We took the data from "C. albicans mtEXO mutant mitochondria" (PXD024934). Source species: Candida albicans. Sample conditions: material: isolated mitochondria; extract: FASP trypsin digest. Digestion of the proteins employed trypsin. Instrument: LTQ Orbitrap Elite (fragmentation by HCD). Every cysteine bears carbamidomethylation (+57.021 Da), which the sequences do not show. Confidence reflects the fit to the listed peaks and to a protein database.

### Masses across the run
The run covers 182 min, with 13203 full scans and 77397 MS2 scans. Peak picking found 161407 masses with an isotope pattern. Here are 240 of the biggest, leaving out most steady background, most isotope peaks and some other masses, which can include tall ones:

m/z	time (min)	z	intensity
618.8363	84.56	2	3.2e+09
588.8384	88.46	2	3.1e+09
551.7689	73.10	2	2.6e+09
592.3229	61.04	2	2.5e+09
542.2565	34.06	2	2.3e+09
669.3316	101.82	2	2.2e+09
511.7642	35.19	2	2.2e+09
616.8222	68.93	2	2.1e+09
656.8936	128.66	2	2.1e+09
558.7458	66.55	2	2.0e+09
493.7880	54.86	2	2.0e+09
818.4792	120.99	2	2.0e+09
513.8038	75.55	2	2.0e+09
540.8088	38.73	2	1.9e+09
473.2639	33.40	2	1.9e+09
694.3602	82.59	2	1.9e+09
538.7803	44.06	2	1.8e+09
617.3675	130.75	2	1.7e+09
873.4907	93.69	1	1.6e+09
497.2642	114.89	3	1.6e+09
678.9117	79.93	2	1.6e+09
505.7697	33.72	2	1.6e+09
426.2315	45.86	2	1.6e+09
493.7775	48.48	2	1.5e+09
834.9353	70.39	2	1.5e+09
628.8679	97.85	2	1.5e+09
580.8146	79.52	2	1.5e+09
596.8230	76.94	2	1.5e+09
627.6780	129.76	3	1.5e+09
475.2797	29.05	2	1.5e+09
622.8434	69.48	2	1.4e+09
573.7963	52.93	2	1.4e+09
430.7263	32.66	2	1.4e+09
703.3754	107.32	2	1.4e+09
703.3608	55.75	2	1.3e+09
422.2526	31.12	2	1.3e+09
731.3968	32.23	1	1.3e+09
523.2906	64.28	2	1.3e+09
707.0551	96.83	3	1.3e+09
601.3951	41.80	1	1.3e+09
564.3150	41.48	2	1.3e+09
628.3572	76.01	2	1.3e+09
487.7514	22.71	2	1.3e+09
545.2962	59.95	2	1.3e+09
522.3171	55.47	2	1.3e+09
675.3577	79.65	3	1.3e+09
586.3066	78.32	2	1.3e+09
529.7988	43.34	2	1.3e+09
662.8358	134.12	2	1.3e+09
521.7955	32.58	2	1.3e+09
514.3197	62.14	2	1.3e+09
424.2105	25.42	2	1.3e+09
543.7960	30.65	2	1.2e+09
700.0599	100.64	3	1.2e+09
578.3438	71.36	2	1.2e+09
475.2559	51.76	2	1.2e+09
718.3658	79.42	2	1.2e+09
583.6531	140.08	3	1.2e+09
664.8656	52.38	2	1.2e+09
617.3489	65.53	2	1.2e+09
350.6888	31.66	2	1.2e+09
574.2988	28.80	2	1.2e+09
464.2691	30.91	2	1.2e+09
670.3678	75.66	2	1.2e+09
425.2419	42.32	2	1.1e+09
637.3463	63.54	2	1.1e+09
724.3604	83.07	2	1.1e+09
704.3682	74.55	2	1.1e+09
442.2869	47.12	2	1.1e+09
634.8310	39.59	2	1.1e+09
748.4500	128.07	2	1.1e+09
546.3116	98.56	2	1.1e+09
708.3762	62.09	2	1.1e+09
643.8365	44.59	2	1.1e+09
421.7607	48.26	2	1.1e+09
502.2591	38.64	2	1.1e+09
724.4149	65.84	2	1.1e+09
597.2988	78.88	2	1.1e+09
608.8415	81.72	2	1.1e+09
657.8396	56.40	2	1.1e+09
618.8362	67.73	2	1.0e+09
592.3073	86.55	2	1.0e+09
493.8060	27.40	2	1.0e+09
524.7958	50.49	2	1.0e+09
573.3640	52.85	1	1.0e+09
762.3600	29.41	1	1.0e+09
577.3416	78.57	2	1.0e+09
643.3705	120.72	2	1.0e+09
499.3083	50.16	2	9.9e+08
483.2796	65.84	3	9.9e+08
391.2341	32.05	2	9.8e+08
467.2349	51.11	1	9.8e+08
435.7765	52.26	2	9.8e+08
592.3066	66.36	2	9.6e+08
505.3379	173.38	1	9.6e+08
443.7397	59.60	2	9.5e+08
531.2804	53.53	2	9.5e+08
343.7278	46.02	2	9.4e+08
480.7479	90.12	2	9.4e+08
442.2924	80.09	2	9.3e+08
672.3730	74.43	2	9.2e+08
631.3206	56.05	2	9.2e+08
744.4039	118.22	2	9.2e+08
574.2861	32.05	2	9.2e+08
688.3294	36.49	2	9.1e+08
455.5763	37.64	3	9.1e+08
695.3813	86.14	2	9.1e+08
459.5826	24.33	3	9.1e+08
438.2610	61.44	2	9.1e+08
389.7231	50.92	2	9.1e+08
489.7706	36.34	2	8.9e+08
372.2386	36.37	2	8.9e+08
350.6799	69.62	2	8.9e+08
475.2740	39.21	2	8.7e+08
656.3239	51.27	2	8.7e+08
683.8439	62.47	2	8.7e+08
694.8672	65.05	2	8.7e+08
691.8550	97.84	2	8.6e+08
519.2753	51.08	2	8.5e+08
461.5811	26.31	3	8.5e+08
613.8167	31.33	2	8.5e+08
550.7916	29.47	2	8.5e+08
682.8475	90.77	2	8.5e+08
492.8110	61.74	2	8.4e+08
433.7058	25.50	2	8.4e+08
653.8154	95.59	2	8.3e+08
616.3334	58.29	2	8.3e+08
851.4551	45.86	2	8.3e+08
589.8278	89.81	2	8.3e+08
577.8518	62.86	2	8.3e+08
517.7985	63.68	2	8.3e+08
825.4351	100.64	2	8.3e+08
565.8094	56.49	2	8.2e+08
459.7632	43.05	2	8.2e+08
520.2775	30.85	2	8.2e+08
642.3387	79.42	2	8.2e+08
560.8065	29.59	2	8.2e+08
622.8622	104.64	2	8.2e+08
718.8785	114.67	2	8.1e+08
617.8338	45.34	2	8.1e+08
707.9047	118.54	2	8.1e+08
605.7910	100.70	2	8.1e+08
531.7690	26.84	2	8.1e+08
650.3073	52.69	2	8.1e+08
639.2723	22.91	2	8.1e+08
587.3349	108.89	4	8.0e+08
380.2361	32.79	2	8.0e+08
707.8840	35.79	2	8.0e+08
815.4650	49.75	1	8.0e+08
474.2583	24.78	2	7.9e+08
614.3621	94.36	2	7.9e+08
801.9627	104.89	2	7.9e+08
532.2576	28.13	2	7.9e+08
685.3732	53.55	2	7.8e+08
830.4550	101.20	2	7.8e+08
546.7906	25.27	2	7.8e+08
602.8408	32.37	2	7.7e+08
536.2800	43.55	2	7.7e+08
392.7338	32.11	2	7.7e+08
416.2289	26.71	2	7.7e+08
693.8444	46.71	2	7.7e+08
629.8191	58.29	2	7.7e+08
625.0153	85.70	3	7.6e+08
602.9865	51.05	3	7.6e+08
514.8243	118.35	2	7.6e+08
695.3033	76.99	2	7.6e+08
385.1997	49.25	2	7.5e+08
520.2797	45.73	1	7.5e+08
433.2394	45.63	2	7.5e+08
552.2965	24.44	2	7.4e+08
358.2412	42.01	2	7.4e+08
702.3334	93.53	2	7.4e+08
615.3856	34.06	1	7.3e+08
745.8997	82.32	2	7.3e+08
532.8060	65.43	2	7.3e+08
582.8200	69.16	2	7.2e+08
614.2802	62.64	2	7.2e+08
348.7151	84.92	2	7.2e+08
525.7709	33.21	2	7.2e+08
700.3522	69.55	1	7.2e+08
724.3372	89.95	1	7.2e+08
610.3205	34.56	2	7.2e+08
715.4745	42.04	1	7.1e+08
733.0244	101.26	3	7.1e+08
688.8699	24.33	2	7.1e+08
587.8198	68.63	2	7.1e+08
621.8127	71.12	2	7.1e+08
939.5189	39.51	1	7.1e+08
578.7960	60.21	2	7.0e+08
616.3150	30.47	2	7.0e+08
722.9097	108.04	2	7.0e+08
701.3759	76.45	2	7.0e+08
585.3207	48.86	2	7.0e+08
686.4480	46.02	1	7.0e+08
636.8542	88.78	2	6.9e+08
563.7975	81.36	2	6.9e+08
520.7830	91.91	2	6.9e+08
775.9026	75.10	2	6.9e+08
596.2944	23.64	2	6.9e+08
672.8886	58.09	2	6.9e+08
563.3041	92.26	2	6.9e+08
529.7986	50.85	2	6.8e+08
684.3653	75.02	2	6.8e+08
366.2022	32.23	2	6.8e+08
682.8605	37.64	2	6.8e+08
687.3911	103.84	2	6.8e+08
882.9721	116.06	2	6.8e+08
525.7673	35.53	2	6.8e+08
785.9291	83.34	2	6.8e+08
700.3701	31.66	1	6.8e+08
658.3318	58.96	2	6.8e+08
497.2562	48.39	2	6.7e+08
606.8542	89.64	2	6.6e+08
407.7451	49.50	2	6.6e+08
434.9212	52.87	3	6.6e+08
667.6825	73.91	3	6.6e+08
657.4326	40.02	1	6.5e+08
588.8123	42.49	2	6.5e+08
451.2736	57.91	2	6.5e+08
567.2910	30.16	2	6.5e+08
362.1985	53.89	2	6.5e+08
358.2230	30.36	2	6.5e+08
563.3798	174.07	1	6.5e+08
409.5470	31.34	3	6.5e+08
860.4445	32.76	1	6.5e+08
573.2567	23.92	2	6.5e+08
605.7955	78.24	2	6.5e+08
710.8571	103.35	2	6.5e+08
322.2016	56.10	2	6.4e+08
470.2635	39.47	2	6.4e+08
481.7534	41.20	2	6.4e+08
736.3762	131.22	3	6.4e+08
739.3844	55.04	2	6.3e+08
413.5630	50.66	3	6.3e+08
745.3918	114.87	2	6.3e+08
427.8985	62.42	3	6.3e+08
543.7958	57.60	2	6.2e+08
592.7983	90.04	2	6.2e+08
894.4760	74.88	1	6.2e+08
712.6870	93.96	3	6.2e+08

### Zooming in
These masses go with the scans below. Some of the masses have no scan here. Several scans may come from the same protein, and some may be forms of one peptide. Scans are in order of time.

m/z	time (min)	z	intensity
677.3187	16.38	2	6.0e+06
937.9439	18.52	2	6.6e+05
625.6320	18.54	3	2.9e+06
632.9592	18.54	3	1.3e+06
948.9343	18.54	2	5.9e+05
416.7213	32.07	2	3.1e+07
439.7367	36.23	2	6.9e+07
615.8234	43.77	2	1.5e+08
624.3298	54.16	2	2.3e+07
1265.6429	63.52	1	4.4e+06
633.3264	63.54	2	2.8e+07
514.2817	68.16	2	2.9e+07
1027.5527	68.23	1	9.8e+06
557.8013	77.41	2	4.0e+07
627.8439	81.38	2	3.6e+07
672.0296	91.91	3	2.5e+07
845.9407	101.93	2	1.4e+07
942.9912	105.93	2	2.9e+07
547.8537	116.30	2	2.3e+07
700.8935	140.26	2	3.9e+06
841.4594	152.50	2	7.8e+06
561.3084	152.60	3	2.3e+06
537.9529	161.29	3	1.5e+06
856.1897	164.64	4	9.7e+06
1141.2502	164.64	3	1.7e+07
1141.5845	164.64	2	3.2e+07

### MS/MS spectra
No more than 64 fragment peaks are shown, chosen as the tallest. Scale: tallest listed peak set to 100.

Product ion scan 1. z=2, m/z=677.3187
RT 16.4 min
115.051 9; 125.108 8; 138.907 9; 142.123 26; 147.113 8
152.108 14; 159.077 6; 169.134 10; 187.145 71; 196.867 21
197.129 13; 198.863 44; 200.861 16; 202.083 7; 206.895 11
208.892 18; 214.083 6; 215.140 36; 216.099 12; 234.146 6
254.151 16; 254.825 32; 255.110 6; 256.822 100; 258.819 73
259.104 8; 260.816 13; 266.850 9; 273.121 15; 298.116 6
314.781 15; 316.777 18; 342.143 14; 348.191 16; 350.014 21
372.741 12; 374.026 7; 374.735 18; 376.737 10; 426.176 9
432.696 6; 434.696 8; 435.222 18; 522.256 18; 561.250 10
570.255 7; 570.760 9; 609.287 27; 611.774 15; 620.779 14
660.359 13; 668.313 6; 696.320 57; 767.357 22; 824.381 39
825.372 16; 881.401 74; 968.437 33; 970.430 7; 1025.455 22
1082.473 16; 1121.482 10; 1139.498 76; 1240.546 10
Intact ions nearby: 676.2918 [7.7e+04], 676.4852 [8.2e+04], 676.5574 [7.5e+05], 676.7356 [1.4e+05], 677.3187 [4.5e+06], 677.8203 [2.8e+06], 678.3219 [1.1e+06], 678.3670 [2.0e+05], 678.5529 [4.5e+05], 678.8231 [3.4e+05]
Rank 1: LTGGGSGGASSSSGGSK 0.99
Protein: Mitochondrial thiamine pyrophosphate carrier 1 (CAALFM_C209590CA, Q59YD1)
Ions assigned: y1+ = 147.113; y2+ = 234.146; y4+ = 348.191; y5+ = 435.222; y6+ = 522.256; y7+ = 609.287; y8+ = 696.320; y9+ = 767.357; y10+ = 824.381; y11+ = 881.401; y12+ = 968.437; y13+ = 1025.455; y14+ = 1082.473; y15+ = 1139.498; y15++ = 570.255; y16+ = 1240.546; y16++ = 620.779; b2+ = 215.140; y15-H2O+ = 1121.482; y15-H2O++ = 561.250; y16-H2O++ = 611.774; b2-H2O+ = 197.129; b3-H2O+ = 254.151; a2+ = 187.145; prec-H2O++ = 668.313; internal GG = 115.051; internal TG = 159.077; internal GGS = 202.083; internal TGG = 216.099; internal GGGS = 259.104; internal TGGG = 273.121; y15++ M+1 = 570.760

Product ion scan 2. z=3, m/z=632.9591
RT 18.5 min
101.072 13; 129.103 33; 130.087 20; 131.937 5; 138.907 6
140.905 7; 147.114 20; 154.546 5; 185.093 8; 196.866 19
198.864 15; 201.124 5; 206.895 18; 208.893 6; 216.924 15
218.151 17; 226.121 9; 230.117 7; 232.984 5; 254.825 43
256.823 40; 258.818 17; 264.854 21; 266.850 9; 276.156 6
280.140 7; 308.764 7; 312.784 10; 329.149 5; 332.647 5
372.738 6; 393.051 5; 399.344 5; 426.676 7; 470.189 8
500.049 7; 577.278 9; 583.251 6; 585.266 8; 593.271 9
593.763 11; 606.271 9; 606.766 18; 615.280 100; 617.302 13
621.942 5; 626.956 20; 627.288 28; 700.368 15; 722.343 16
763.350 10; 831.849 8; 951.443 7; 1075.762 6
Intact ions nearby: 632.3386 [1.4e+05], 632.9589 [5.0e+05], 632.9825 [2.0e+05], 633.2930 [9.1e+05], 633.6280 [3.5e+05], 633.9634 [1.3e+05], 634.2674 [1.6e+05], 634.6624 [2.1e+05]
Rank 1: QDKDQETTTQPQQEAK, carrying a sodium ion in place of a proton (+21.982 Da) at an undetermined site 0.90
Protein: Coatomer subunit beta' (SEC27, A0A1D8PPV5)
Ions assigned: y1+ = 147.114; y2+ = 218.151; y3++ = 185.093; y6+ = 722.343; y8+ = 951.443; y10++ = 577.278; y13++ = 763.350; b5+ = 615.280; y1-H2O+ = 129.103; y1-NH3+ = 130.087; y2-NH3+ = 201.124; b4-NH3+ = 470.189; b14-NH3++ = 831.849; a1+ = 101.072; prec-H2O+++ = 626.956; prec-NH3+++ = 627.288

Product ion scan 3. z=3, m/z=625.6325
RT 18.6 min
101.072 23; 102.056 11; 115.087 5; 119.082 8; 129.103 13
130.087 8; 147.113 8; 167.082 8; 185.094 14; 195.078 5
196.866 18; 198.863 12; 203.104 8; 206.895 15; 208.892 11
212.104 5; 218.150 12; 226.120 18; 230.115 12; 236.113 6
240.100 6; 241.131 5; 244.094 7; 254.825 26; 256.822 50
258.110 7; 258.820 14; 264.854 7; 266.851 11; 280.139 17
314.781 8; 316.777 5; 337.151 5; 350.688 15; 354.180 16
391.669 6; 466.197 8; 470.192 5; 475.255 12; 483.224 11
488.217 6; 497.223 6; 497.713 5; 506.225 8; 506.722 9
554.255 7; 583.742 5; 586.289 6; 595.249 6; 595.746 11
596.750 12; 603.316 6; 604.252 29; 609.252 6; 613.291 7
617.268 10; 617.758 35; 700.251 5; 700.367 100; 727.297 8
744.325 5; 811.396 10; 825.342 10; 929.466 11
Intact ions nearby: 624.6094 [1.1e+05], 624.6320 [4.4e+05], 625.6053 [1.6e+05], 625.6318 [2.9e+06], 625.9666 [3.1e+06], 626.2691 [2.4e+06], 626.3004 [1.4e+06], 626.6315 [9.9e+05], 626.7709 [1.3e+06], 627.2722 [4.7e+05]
Relative to scan 2, this peptide measures about 21.98 Da lighter. Recurring here: that scan's y1+ and y2+. Shifted by that mass: scan 2's y6+ to 700.367, y8+ to 929.466.
Rank 1: QDKDQETTTQPQQEAK 0.99
Protein: Coatomer subunit beta' (SEC27, A0A1D8PPV5)
Ions assigned: y1+ = 147.113; y2+ = 218.150; y4+ = 475.255; y5+ = 603.316; y6+ = 700.367; y6++ = 350.688; y8+ = 929.466; b2+ = 244.094; b6+ = 744.325; y1-H2O+ = 129.103; y1-NH3+ = 130.087; y5-NH3+ = 586.289; y7-NH3+ = 811.396; b3-H2O+ = 354.180; b4-NH3+ = 470.192; b6-NH3+ = 727.297; a1+ = 101.072; internal PQQE = 483.224; imm E = 102.056

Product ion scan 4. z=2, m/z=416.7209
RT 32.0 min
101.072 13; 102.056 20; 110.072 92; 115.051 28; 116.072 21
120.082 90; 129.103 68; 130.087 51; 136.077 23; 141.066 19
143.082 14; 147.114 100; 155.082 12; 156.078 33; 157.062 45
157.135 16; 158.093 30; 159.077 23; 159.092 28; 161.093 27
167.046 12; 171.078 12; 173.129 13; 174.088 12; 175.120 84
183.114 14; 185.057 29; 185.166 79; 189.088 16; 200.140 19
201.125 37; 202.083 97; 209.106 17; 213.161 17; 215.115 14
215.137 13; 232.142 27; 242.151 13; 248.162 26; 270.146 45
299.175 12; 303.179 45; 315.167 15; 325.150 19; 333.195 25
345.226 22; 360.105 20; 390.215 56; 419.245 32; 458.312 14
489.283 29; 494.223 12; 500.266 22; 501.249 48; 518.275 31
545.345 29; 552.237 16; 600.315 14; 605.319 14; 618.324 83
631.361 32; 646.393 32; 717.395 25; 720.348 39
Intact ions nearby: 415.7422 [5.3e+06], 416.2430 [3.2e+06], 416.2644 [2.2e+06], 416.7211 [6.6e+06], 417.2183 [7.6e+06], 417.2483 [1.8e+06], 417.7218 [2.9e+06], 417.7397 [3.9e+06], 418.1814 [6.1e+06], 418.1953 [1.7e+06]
Rank 1: SNIQGWK 0.99
Protein: Mitochondrial thiamine pyrophosphate carrier 1 (CAALFM_C209590CA, Q59YD1)
Ions assigned: y1+ = 147.114; y2+ = 333.195; y3+ = 390.215; y4+ = 518.275; y5+ = 631.361; b2+ = 202.083; b3+ = 315.167; y1-H2O+ = 129.103; y1-NH3+ = 130.087; y4-H2O+ = 500.266; y4-NH3+ = 501.249; b2-NH3+ = 185.057; a2+ = 174.088; internal IQG = 299.175; imm Q = 101.072; imm W = 159.092

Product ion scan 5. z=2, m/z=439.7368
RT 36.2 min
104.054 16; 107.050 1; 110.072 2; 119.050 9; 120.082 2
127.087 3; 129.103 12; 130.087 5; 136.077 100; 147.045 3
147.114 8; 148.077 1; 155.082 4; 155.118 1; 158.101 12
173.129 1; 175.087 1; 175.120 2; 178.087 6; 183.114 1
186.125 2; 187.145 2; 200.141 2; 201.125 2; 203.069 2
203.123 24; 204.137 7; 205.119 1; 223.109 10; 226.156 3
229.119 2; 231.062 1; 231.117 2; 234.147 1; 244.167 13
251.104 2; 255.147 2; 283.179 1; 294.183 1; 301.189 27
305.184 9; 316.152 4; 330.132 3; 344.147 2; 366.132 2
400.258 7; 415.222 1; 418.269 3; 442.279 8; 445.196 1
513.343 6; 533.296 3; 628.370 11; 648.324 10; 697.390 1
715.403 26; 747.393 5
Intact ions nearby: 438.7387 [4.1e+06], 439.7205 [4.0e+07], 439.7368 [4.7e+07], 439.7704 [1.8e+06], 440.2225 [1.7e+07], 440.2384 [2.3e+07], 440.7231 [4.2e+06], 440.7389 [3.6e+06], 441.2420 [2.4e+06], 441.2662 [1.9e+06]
Rank 1: YSDLVGPK 0.99
Protein: Mitochondrial thiamine pyrophosphate carrier 1 (CAALFM_C209590CA, Q59YD1)
Ions assigned: y1+ = 147.114; y2+ = 244.167; y3+ = 301.189; y4+ = 400.258; y5+ = 513.343; y6+ = 628.370; y7+ = 715.403; b2+ = 251.104; b3+ = 366.132; y1-H2O+ = 129.103; y1-NH3+ = 130.087; y2-H2O+ = 226.156; y3-H2O+ = 283.179; y7-H2O+ = 697.390; a2+ = 223.109; internal GP-CO = 127.087; internal GP = 155.082; internal DL-CO = 201.125; internal SD = 203.069; internal DL = 229.119; internal SDL = 316.152; internal SDLV = 415.222; imm Y = 136.077

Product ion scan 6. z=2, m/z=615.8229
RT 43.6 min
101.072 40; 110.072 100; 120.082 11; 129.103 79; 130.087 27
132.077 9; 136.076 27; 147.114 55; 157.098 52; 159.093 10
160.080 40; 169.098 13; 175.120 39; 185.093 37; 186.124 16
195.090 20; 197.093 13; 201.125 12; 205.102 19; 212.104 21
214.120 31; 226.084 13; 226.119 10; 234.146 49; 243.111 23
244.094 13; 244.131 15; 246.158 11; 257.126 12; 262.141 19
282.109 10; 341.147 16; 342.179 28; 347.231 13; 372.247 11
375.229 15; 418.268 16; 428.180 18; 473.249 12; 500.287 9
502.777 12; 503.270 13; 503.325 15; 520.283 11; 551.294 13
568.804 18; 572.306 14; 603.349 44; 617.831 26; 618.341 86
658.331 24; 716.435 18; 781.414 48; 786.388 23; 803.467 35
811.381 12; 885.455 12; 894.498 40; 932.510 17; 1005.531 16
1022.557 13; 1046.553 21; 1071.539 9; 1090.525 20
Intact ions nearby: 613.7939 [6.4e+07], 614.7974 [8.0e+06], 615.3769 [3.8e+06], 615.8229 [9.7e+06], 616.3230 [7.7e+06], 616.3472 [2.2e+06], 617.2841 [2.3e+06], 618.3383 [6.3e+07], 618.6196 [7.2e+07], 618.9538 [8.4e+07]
Rank 1: SPNESIGQAISK 0.99
Protein: Mitochondrial thiamine pyrophosphate carrier 1 (CAALFM_C209590CA, Q59YD1)
Ions assigned: y1+ = 147.114; y2+ = 234.146; y3+ = 347.231; y4+ = 418.268; y6+ = 603.349; y7+ = 716.435; y8+ = 803.467; y9+ = 932.510; y10+ = 1046.553; y11++ = 572.306; b2+ = 185.093; b4+ = 428.180; y1-H2O+ = 129.103; y1-NH3+ = 130.087; b3-NH3+ = 282.109; a2+ = 157.098; internal GQA = 257.126; internal PNE = 341.147; imm Q = 101.072

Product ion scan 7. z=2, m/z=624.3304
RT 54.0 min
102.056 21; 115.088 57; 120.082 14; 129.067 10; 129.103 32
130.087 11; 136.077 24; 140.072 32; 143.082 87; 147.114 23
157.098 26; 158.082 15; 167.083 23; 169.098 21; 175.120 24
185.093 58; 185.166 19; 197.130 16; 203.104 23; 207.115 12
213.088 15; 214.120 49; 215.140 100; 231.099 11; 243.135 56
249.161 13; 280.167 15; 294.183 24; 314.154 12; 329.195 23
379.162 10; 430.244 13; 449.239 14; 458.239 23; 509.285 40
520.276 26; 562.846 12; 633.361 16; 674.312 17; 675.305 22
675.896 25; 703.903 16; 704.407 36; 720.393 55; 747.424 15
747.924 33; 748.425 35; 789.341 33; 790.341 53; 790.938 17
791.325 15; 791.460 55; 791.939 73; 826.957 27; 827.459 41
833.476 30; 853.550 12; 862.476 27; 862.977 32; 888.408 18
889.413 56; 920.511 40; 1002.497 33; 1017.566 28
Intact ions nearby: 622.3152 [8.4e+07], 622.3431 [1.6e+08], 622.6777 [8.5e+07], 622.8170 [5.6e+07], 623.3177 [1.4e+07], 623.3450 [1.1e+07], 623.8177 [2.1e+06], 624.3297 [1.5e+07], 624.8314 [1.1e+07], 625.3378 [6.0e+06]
Rank 1: ETPSLSLANSTK 0.99
Protein: Coatomer subunit beta' (SEC27, A0A1D8PPV5)
Ions assigned: y1+ = 147.114; y4+ = 449.239; y5+ = 520.276; y6+ = 633.361; y7+ = 720.393; y8+ = 833.476; y9+ = 920.511; y10+ = 1017.566; y10++ = 509.285; b2+ = 231.099; y1-H2O+ = 129.103; y1-NH3+ = 130.087; b2-H2O+ = 213.088; a1+ = 102.056; a2+ = 203.104

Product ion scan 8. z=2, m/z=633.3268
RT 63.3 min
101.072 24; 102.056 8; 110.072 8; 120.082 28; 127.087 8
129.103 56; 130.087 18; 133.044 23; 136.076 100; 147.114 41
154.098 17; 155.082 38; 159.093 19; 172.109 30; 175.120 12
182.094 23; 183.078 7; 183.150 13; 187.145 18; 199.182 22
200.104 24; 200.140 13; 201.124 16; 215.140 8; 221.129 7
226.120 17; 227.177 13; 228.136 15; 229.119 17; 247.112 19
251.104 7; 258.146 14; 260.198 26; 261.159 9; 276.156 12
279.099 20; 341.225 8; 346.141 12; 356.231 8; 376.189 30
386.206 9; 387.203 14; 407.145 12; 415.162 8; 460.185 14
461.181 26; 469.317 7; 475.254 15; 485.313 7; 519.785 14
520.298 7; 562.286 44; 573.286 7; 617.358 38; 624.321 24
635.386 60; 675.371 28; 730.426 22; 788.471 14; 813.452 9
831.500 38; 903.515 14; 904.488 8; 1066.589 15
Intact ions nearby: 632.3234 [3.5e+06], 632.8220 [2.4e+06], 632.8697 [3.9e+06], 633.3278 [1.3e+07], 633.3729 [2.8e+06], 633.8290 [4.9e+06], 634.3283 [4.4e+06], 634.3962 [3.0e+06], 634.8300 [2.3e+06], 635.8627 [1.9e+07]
Rank 1: QAYDLLSAQEK 0.99
Protein: Coatomer subunit beta' (SEC27, A0A1D8PPV5)
Ions assigned: y1+ = 147.114; y2+ = 276.156; y4+ = 475.254; y5+ = 562.286; y6+ = 675.371; b2+ = 200.104; y1-H2O+ = 129.103; y1-NH3+ = 130.087; y2-H2O+ = 258.146; y3-H2O+ = 386.206; b2-H2O+ = 182.094; b2-NH3+ = 183.078; b3-NH3+ = 346.141; b4-H2O+ = 460.185; a1+ = 101.072; a2+ = 172.109; prec-H2O++ = 624.321; imm E = 102.056; imm Y = 136.076

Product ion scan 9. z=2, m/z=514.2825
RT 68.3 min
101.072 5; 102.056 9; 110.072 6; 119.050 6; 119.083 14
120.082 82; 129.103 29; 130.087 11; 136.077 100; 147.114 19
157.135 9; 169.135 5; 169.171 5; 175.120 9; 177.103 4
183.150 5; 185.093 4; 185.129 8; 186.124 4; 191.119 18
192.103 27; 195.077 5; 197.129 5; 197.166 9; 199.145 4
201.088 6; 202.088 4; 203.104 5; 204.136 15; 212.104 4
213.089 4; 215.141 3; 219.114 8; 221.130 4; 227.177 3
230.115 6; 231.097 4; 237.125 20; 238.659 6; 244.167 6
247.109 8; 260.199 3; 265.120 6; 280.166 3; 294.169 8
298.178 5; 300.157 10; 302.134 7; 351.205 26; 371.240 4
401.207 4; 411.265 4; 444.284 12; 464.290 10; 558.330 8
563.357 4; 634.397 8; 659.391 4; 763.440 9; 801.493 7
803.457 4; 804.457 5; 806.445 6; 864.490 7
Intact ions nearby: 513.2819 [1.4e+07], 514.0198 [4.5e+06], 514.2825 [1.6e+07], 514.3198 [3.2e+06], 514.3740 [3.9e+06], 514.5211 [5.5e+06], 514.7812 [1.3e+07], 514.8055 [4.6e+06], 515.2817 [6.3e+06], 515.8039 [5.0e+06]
Rank 1: YTEAVIFGK 0.90
Protein: Coatomer subunit beta' (SEC27, A0A1D8PPV5)
Ions assigned: y1+ = 147.114; y2+ = 204.136; y3+ = 351.205; y4+ = 464.290; y5+ = 563.357; y6+ = 634.397; y7+ = 763.440; y8+ = 864.490; b2+ = 265.120; y1-H2O+ = 129.103; y1-NH3+ = 130.087; y2-H2O+ = 186.124; b2-H2O+ = 247.109; a2+ = 237.125; internal EA = 201.088; internal EAV = 300.157; internal TEA = 302.134; internal TEAV = 401.207; imm E = 102.056; imm F = 120.082; imm Y = 136.077

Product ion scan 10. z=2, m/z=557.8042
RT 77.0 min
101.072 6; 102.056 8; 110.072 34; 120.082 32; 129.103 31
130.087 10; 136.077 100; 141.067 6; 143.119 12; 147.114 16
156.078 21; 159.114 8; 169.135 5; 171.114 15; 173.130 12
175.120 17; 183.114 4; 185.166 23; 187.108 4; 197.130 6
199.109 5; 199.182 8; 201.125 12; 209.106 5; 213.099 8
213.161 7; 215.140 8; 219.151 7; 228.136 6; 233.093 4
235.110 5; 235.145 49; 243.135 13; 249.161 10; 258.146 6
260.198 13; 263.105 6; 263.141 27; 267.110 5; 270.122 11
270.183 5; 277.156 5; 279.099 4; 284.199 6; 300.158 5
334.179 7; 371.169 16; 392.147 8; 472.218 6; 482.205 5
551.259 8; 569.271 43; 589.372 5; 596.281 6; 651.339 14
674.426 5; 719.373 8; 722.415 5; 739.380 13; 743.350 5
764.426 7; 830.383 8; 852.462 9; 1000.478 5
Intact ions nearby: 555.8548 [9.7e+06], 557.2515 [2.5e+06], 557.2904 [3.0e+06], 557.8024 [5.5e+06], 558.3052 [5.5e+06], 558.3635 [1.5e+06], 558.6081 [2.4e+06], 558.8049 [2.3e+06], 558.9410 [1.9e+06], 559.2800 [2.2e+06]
Rank 1: VYIGLPTTGGH 0.90
Protein: Mitochondrial thiamine pyrophosphate carrier 1 (CAALFM_C209590CA, Q59YD1)
Ions assigned: y1+ = 156.078; y2+ = 213.099; y3+ = 270.122; y4+ = 371.169; y5+ = 472.218; y6+ = 569.271; y8+ = 739.380; y9+ = 852.462; b2+ = 263.141; y6-H2O+ = 551.259; a2+ = 235.145; internal PT = 199.109; internal YI-CO = 249.161; internal YI = 277.156; internal PTT = 300.158; internal YIG = 334.179; imm H = 110.072; imm Y = 136.077
Likely also present: IGLSFSGGGYR, charge 2, m/z 557.29; its peaks: b2+ = 171.114; y1+ = 175.120; b3+ = 284.199; y6+ = 596.281; b8+ = 719.373; y7+ = 743.350; y8+ = 830.383

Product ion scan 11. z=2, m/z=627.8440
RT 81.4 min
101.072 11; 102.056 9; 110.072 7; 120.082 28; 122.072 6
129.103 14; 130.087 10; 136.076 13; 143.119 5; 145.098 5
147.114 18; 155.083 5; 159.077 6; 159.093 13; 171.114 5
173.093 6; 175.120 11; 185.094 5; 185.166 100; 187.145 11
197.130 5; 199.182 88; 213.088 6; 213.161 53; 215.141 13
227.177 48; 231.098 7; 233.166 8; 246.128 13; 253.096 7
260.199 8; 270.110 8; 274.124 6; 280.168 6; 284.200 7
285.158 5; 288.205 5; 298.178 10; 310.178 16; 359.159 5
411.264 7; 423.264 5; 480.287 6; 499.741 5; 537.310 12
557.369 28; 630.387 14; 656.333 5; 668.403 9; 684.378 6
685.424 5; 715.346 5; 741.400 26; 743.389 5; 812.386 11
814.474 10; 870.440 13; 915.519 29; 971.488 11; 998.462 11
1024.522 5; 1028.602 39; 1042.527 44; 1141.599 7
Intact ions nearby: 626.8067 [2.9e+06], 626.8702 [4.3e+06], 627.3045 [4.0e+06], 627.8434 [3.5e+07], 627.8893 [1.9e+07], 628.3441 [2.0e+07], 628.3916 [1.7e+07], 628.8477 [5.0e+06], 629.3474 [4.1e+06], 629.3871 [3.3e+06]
Rank 1: IVATEGFGGLYK 0.99
Protein: Mitochondrial thiamine pyrophosphate carrier 1 (CAALFM_C209590CA, Q59YD1)
Ions assigned: y1+ = 147.114; y2+ = 310.178; y3+ = 423.264; y4+ = 480.287; y5+ = 537.310; y6+ = 684.378; y7+ = 741.400; y8+ = 870.440; y9+ = 971.488; y10+ = 1042.527; y11+ = 1141.599; b2+ = 213.161; b3+ = 284.200; y1-H2O+ = 129.103; y1-NH3+ = 130.087; y10-H2O+ = 1024.522; a2+ = 185.166; internal VA-CO = 143.119; internal AT-CO = 145.098; internal AT-H2O = 155.083; internal VA = 171.114; internal AT = 173.093; internal TE-H2O = 213.088; internal TE = 231.098; internal ATEG = 359.159; imm E = 102.056; imm F = 120.082; imm Y = 136.076

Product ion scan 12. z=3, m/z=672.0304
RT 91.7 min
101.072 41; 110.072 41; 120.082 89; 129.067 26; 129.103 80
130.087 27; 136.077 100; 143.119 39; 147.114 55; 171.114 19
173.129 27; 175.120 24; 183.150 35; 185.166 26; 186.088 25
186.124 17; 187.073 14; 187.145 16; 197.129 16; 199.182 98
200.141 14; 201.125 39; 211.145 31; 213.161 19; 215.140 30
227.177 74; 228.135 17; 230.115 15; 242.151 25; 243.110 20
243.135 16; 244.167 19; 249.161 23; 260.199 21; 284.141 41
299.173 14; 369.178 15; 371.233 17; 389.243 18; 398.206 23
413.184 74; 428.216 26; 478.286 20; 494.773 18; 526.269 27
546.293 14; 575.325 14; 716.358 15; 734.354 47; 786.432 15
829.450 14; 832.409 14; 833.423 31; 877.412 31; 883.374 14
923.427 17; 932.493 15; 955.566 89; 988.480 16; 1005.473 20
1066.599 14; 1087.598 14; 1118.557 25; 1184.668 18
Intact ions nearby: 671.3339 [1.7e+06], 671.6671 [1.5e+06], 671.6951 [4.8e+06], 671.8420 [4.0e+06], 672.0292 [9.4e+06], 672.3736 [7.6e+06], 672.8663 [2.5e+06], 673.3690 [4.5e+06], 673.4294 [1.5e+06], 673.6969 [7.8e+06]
Rank 1: AGNSLADSLTQPLNDQLKK at M+1 0.85
Protein: Mitochondrial thiamine pyrophosphate carrier 1 (CAALFM_C209590CA, Q59YD1)
Ions assigned: y1+ = 147.114; y8+ = 955.566; y8++ = 478.286; y10+ = 1184.668; b2+ = 129.067; b3+ = 243.110; y1-H2O+ = 129.103; y1-NH3+ = 130.087; y9-NH3+ = 1066.599; a2+ = 101.072

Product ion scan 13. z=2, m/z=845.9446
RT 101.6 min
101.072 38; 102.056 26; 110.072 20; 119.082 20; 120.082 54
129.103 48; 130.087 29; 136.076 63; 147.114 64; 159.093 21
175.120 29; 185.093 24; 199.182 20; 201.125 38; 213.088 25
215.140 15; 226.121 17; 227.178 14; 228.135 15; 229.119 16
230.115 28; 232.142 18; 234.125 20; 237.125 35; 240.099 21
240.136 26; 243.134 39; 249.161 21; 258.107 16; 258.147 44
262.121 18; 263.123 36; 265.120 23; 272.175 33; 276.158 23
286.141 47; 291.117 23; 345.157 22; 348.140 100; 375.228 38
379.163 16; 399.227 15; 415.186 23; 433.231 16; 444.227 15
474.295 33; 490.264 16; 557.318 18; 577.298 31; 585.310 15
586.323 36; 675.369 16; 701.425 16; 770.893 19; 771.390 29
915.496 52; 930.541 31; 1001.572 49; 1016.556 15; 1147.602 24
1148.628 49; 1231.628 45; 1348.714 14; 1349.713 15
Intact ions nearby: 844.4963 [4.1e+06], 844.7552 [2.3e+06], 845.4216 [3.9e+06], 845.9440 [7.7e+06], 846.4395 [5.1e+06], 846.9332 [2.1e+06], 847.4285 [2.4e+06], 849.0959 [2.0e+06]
Rank 1: GDLEQFATQNIVVEK 0.99
Protein: Coatomer subunit beta' (SEC27, A0A1D8PPV5)
Ions assigned: y1+ = 147.114; y2+ = 276.158; y3+ = 375.228; y4+ = 474.295; y6+ = 701.425; y8+ = 930.541; y9+ = 1001.572; y10+ = 1148.628; b3+ = 286.141; b4+ = 415.186; y1-H2O+ = 129.103; y1-NH3+ = 130.087; a3+ = 258.147; imm Q = 101.072; imm E = 102.056; imm F = 120.082

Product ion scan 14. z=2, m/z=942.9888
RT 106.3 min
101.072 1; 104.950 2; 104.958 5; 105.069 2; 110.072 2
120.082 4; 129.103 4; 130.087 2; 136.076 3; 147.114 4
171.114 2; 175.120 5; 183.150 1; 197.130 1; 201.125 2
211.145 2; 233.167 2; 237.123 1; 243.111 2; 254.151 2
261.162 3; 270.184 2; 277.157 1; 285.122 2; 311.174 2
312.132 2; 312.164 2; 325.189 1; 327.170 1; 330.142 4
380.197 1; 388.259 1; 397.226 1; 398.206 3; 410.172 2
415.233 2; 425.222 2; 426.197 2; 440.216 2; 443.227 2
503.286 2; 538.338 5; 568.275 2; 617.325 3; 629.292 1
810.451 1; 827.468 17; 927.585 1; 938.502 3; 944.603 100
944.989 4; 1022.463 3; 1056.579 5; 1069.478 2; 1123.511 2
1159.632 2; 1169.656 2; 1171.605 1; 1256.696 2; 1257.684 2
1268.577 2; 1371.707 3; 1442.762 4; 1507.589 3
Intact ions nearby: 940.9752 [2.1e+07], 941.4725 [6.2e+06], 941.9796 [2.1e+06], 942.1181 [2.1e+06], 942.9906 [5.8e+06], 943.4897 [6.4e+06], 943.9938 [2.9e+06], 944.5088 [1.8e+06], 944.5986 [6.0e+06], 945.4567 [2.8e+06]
Rank 1: AGNSLADSLTQPLNDQLK 0.99
Protein: Mitochondrial thiamine pyrophosphate carrier 1 (CAALFM_C209590CA, Q59YD1)
Ions assigned: y1+ = 147.114; y3+ = 388.259; y4+ = 503.286; y5+ = 617.325; y7+ = 827.468; y9+ = 1056.579; y10+ = 1169.656; y11+ = 1256.696; y12+ = 1371.707; y13+ = 1442.762; b3+ = 243.111; b4+ = 330.142; b5+ = 443.227; b7+ = 629.292; y1-H2O+ = 129.103; y1-NH3+ = 130.087; y7-NH3+ = 810.451; y8-NH3+ = 938.502; b4-H2O+ = 312.132; b5-H2O+ = 425.222; b5-NH3+ = 426.197; a2+ = 101.072; a5+ = 415.233; internal PLN = 325.189; internal TQP = 327.170; internal PLND = 440.216; internal PLNDQ = 568.275

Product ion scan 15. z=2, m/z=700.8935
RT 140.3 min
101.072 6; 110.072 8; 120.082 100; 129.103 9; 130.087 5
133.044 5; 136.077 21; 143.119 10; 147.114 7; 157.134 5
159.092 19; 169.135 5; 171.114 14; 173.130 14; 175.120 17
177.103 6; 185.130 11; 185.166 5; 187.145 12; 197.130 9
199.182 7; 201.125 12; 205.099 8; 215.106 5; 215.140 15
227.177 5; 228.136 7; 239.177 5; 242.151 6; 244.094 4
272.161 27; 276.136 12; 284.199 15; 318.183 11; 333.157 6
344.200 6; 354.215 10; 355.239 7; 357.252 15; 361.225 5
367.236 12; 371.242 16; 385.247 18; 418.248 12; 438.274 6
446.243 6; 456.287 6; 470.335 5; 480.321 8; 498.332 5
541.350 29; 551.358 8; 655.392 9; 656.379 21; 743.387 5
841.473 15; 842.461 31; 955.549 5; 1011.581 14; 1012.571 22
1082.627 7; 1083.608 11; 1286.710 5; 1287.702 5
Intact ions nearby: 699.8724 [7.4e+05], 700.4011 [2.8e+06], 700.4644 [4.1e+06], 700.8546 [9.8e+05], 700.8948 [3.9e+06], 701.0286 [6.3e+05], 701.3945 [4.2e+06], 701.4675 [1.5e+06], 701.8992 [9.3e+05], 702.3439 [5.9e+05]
Rank 1: IGFAGLWN[+0.9840]GLPVR 0.98
Protein: Mitochondrial thiamine pyrophosphate carrier 1 (CAALFM_C209590CA, Q59YD1)
Ions assigned: y1+ = 175.120; y3+ = 371.242; y5+ = 541.350; y6+ = 656.379; y7+ = 842.461; y8+ = 955.549; y9+ = 1012.571; y10+ = 1083.608; y12+ = 1287.702; b2+ = 171.114; b3+ = 318.183; b5+ = 446.243; y3-NH3+ = 354.215; a2+ = 143.119; a5+ = 418.248; internal PV-CO = 169.135; internal GF-CO = 177.103; internal PV = 197.130; internal GF = 205.099; internal AGL = 242.151; internal GFA = 276.136; internal GFAG = 333.157; internal GLPV = 367.236; imm F = 120.082; imm W = 159.092

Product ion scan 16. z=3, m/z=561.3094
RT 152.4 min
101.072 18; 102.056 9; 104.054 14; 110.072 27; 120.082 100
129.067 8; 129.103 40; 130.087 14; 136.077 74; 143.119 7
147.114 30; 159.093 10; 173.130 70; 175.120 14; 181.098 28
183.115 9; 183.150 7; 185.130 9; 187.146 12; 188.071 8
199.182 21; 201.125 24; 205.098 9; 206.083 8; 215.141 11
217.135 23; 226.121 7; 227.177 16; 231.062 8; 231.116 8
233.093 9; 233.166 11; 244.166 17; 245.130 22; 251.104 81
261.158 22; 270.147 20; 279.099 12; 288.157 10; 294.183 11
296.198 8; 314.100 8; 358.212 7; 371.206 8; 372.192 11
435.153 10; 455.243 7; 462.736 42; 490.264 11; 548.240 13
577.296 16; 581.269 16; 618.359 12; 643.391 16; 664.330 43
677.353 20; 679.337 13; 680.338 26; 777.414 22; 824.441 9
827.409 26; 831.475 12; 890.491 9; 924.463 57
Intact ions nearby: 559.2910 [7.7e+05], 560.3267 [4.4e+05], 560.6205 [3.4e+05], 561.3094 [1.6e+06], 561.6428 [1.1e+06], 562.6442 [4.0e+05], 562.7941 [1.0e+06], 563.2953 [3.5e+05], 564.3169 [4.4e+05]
Rank 1: DYSSLLLLLSSTQNK 0.99
Protein: Coatomer subunit beta' (SEC27, A0A1D8PPV5)
Ions assigned: y1+ = 147.114; y2+ = 261.158; y4+ = 490.264; y5+ = 577.296; y6+ = 664.330; y7+ = 777.414; y8+ = 890.491; b2+ = 279.099; b6+ = 679.337; y1-H2O+ = 129.103; y1-NH3+ = 130.087; y3-H2O+ = 371.206; y3-NH3+ = 372.192; b4-H2O+ = 435.153; b5-H2O+ = 548.240; a2+ = 251.104; internal SSL-H2O = 270.147; internal SSL = 288.157; imm Q = 101.072; imm Y = 136.077

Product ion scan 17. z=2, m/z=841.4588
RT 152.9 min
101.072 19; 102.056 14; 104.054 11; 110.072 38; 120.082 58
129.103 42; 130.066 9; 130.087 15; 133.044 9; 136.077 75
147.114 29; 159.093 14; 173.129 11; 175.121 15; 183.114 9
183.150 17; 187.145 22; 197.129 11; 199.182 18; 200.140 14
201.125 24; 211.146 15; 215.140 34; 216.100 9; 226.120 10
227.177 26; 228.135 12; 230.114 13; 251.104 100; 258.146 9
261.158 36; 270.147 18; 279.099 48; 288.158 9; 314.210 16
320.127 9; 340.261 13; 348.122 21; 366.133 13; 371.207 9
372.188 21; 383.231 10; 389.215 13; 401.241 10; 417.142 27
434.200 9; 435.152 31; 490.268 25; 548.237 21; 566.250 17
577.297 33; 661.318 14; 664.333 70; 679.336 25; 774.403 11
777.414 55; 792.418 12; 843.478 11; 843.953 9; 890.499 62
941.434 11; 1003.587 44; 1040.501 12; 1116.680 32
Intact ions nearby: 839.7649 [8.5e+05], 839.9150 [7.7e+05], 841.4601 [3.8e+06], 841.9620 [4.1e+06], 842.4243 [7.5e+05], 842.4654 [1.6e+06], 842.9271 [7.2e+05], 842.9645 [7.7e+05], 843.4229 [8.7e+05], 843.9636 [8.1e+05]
Same neutral mass as scan 16, at another charge and at about the same time. Shared peaks include scan 16's b6+, y1+, y2+, y4+, y5+, y6+, y7+ and y8+.
Rank 1: DYSSLLLLLSSTQNK 0.99
Protein: Coatomer subunit beta' (SEC27, A0A1D8PPV5)
Ions assigned: y1+ = 147.114; y2+ = 261.158; y3+ = 389.215; y4+ = 490.268; y5+ = 577.297; y6+ = 664.333; y7+ = 777.414; y8+ = 890.499; y9+ = 1003.587; y10+ = 1116.680; b2+ = 279.099; b3+ = 366.133; b5+ = 566.250; b6+ = 679.336; b7+ = 792.418; y1-H2O+ = 129.103; y1-NH3+ = 130.087; y3-H2O+ = 371.207; y3-NH3+ = 372.188; b3-H2O+ = 348.122; b4-H2O+ = 435.152; b5-H2O+ = 548.237; b6-H2O+ = 661.318; b7-H2O+ = 774.403; a2+ = 251.104; internal SL-CO = 173.129; internal SL-H2O = 183.114; internal LL-CO = 199.182; internal SL = 201.125; internal LL = 227.177; internal TQ = 230.114; internal SSL-H2O = 270.147; internal SSL = 288.158; internal SLL = 314.210; internal LLL = 340.261; internal SSLL = 401.241; imm Q = 101.072; imm Y = 136.077

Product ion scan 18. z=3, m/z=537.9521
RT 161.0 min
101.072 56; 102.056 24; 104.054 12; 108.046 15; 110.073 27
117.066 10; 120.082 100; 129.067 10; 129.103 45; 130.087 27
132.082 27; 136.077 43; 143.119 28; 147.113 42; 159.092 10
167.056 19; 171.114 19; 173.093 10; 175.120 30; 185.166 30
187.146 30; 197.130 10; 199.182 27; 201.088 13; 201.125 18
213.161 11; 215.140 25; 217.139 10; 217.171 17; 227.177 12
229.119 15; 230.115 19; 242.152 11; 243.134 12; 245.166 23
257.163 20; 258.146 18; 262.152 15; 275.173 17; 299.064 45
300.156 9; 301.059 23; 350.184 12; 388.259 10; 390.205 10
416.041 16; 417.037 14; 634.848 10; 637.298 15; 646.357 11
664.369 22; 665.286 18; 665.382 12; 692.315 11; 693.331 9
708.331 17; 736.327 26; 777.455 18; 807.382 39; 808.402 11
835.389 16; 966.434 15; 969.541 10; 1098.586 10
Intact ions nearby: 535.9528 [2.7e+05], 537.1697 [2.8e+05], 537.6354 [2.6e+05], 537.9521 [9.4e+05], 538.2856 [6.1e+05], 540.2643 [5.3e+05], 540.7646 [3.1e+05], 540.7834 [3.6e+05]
Rank 1: no peptide assigned

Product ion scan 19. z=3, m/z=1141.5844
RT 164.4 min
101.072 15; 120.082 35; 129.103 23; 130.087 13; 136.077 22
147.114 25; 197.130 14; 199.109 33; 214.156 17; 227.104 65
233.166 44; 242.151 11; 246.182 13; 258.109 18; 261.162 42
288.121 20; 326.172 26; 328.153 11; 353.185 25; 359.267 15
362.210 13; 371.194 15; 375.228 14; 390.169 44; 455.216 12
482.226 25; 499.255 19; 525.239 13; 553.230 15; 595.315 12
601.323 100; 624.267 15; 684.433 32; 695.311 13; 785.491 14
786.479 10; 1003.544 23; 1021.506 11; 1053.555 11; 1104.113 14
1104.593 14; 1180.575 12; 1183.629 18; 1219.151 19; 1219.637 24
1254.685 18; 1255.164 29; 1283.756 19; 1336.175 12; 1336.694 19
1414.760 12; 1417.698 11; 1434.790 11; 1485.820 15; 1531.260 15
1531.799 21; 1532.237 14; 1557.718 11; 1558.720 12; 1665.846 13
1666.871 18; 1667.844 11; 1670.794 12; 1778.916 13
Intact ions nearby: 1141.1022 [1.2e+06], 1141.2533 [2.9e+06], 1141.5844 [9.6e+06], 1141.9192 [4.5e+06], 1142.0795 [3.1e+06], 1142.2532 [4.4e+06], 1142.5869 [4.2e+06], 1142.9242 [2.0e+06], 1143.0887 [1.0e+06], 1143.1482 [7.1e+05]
Rank 1: LFTPEYYAACTVGGIIACGPTHSAVTPLDLVK at M+1 0.90
Protein: Mitochondrial thiamine pyrophosphate carrier 1 (CAALFM_C209590CA, Q59YD1)
Ions assigned: y1+ = 147.114; y2+ = 246.182; y3+ = 359.267; y6+ = 684.433; y7+ = 785.491; y14+ = 1434.790; y16+ = 1665.846; y17+ = 1778.916; y20++ = 1003.544; y23++ = 1183.629; y24++ = 1219.151; y26++ = 1336.175; y27++ = 1417.698; b2+ = 261.162; b3+ = 362.210; b29++ = 1532.237; y1-H2O+ = 129.103; y1-NH3+ = 130.087; a2+ = 233.166; internal PLD = 326.172; internal TPE = 328.153; internal PEY = 390.169; internal PEYY = 553.230; internal PEYYA = 624.267; internal PEYYAA = 695.311; imm F = 120.082; imm Y = 136.077

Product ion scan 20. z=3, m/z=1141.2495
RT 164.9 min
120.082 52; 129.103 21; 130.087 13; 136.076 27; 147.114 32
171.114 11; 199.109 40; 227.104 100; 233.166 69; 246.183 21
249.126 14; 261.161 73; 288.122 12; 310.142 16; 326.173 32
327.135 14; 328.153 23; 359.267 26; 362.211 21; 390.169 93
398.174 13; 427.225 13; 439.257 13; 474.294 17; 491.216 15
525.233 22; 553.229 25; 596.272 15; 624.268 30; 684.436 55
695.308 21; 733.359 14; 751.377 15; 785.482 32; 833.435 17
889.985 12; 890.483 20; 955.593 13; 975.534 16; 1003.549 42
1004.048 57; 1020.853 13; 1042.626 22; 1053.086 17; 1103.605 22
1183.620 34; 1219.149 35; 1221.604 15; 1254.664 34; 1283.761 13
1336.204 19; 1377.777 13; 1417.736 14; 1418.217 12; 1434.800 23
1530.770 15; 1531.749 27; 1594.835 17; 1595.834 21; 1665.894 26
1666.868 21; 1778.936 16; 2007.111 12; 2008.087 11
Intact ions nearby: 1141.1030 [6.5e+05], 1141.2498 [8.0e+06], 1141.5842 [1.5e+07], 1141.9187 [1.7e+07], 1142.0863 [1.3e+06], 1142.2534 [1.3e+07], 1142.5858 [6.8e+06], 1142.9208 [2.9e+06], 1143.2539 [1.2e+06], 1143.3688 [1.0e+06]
Rank 1: LFTPEYYAACTVGGIIACGPTHSAVTPLDLVK 0.99
Protein: Mitochondrial thiamine pyrophosphate carrier 1 (CAALFM_C209590CA, Q59YD1)
Ions assigned: y1+ = 147.114; y2+ = 246.183; y3+ = 359.267; y4+ = 474.294; y6+ = 684.436; y7+ = 785.482; y9+ = 955.593; y10+ = 1042.626; y13+ = 1377.777; y14+ = 1434.800; y15+ = 1594.835; y16+ = 1665.894; y16++ = 833.435; y17+ = 1778.936; y17++ = 889.985; y20++ = 1003.549; y21++ = 1053.086; y22++ = 1103.605; y23++ = 1183.620; y24++ = 1219.149; y25++ = 1254.664; y26++ = 1336.204; y27++ = 1417.736; y29++ = 1530.770; y29+++ = 1020.853; b2+ = 261.161; b3+ = 362.211; b6+ = 751.377; y1-H2O+ = 129.103; y1-NH3+ = 130.087; b6-H2O+ = 733.359; a2+ = 233.166; internal GI = 171.114; internal TP = 199.109; internal PE = 227.104; internal FT = 249.126; internal TPE-H2O = 310.142; internal PLD = 326.173; internal YY = 327.135; internal TPE = 328.153; internal PEY = 390.169; internal YYA = 398.174; internal TPLD = 427.225; internal PLDL = 439.257; internal TPEY = 491.216; internal PEYYA = 624.268; internal PEYYAA = 695.308; imm F = 120.082; imm Y = 136.076; y17++ M+1 = 890.483; y20++ M+1 = 1004.048; y15+ M+1 = 1595.834

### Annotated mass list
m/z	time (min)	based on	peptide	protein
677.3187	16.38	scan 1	LTGGGSGGASSSSGGSK	Mitochondrial thiamine pyrophosphate carrier 1 (Q59YD1)
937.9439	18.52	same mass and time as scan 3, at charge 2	QDKDQETTTQPQQEAK	SEC27
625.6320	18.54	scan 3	QDKDQETTTQPQQEAK	SEC27
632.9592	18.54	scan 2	QDKDQETTTQPQQEAK with a sodium ion in place of a proton (+21.982 Da) (unlocalised)	SEC27
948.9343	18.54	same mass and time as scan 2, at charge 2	QDKDQETTTQPQQEAK plus a sodium ion in place of a proton (+21.982 Da), site not determined	SEC27
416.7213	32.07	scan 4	SNIQGWK	Mitochondrial thiamine pyrophosphate carrier 1 (Q59YD1)
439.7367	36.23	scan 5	YSDLVGPK	Mitochondrial thiamine pyrophosphate carrier 1 (Q59YD1)
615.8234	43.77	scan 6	SPNESIGQAISK	Mitochondrial thiamine pyrophosphate carrier 1 (Q59YD1)
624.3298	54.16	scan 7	ETPSLSLANSTK	SEC27
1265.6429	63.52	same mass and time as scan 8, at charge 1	QAYDLLSAQEK	SEC27
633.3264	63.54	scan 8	QAYDLLSAQEK	SEC27
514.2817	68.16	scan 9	YTEAVIFGK	SEC27
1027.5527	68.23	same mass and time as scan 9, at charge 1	YTEAVIFGK	SEC27
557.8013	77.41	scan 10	VYIGLPTTGGH	Mitochondrial thiamine pyrophosphate carrier 1 (Q59YD1)
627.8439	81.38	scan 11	IVATEGFGGLYK	Mitochondrial thiamine pyrophosphate carrier 1 (Q59YD1)
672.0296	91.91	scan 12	AGNSLADSLTQPLNDQLKK at M+1	Mitochondrial thiamine pyrophosphate carrier 1 (Q59YD1)
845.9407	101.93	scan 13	GDLEQFATQNIVVEK	SEC27
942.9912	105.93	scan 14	AGNSLADSLTQPLNDQLK	Mitochondrial thiamine pyrophosphate carrier 1 (Q59YD1)
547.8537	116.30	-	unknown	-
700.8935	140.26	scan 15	IGFAGLWN[+0.9840]GLPVR	Mitochondrial thiamine pyrophosphate carrier 1 (Q59YD1)
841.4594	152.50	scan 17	DYSSLLLLLSSTQNK	SEC27
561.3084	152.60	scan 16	DYSSLLLLLSSTQNK	SEC27
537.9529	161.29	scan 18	unknown	-
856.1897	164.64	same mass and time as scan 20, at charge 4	LFTPEYYAACTVGGIIACGPTHSAVTPLDLVK	Mitochondrial thiamine pyrophosphate carrier 1 (Q59YD1)
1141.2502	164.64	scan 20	LFTPEYYAACTVGGIIACGPTHSAVTPLDLVK	Mitochondrial thiamine pyrophosphate carrier 1 (Q59YD1)
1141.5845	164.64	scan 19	LFTPEYYAACTVGGIIACGPTHSAVTPLDLVK at M+1	Mitochondrial thiamine pyrophosphate carrier 1 (Q59YD1)

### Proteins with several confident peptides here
- Scans 1, 4, 5, 6, 10, 11, 12, 14, 15, 19 and 20: 10 peptides of Mitochondrial thiamine pyrophosphate carrier 1 (CAALFM_C209590CA, Q59YD1). These scans cover residues 2-20, 25-41, 44-75, 87-93, 132-139, 192-203, 280-291, 296-308 and 328-338 of its 338 residues.
- Scans 2, 3, 7, 8, 9, 13, 16 and 17: 6 peptides of Coatomer subunit beta' (SEC27, A0A1D8PPV5). These scans cover residues 624-638, 716-738, 764-778, 820-828 and 884-899 of its 939 residues.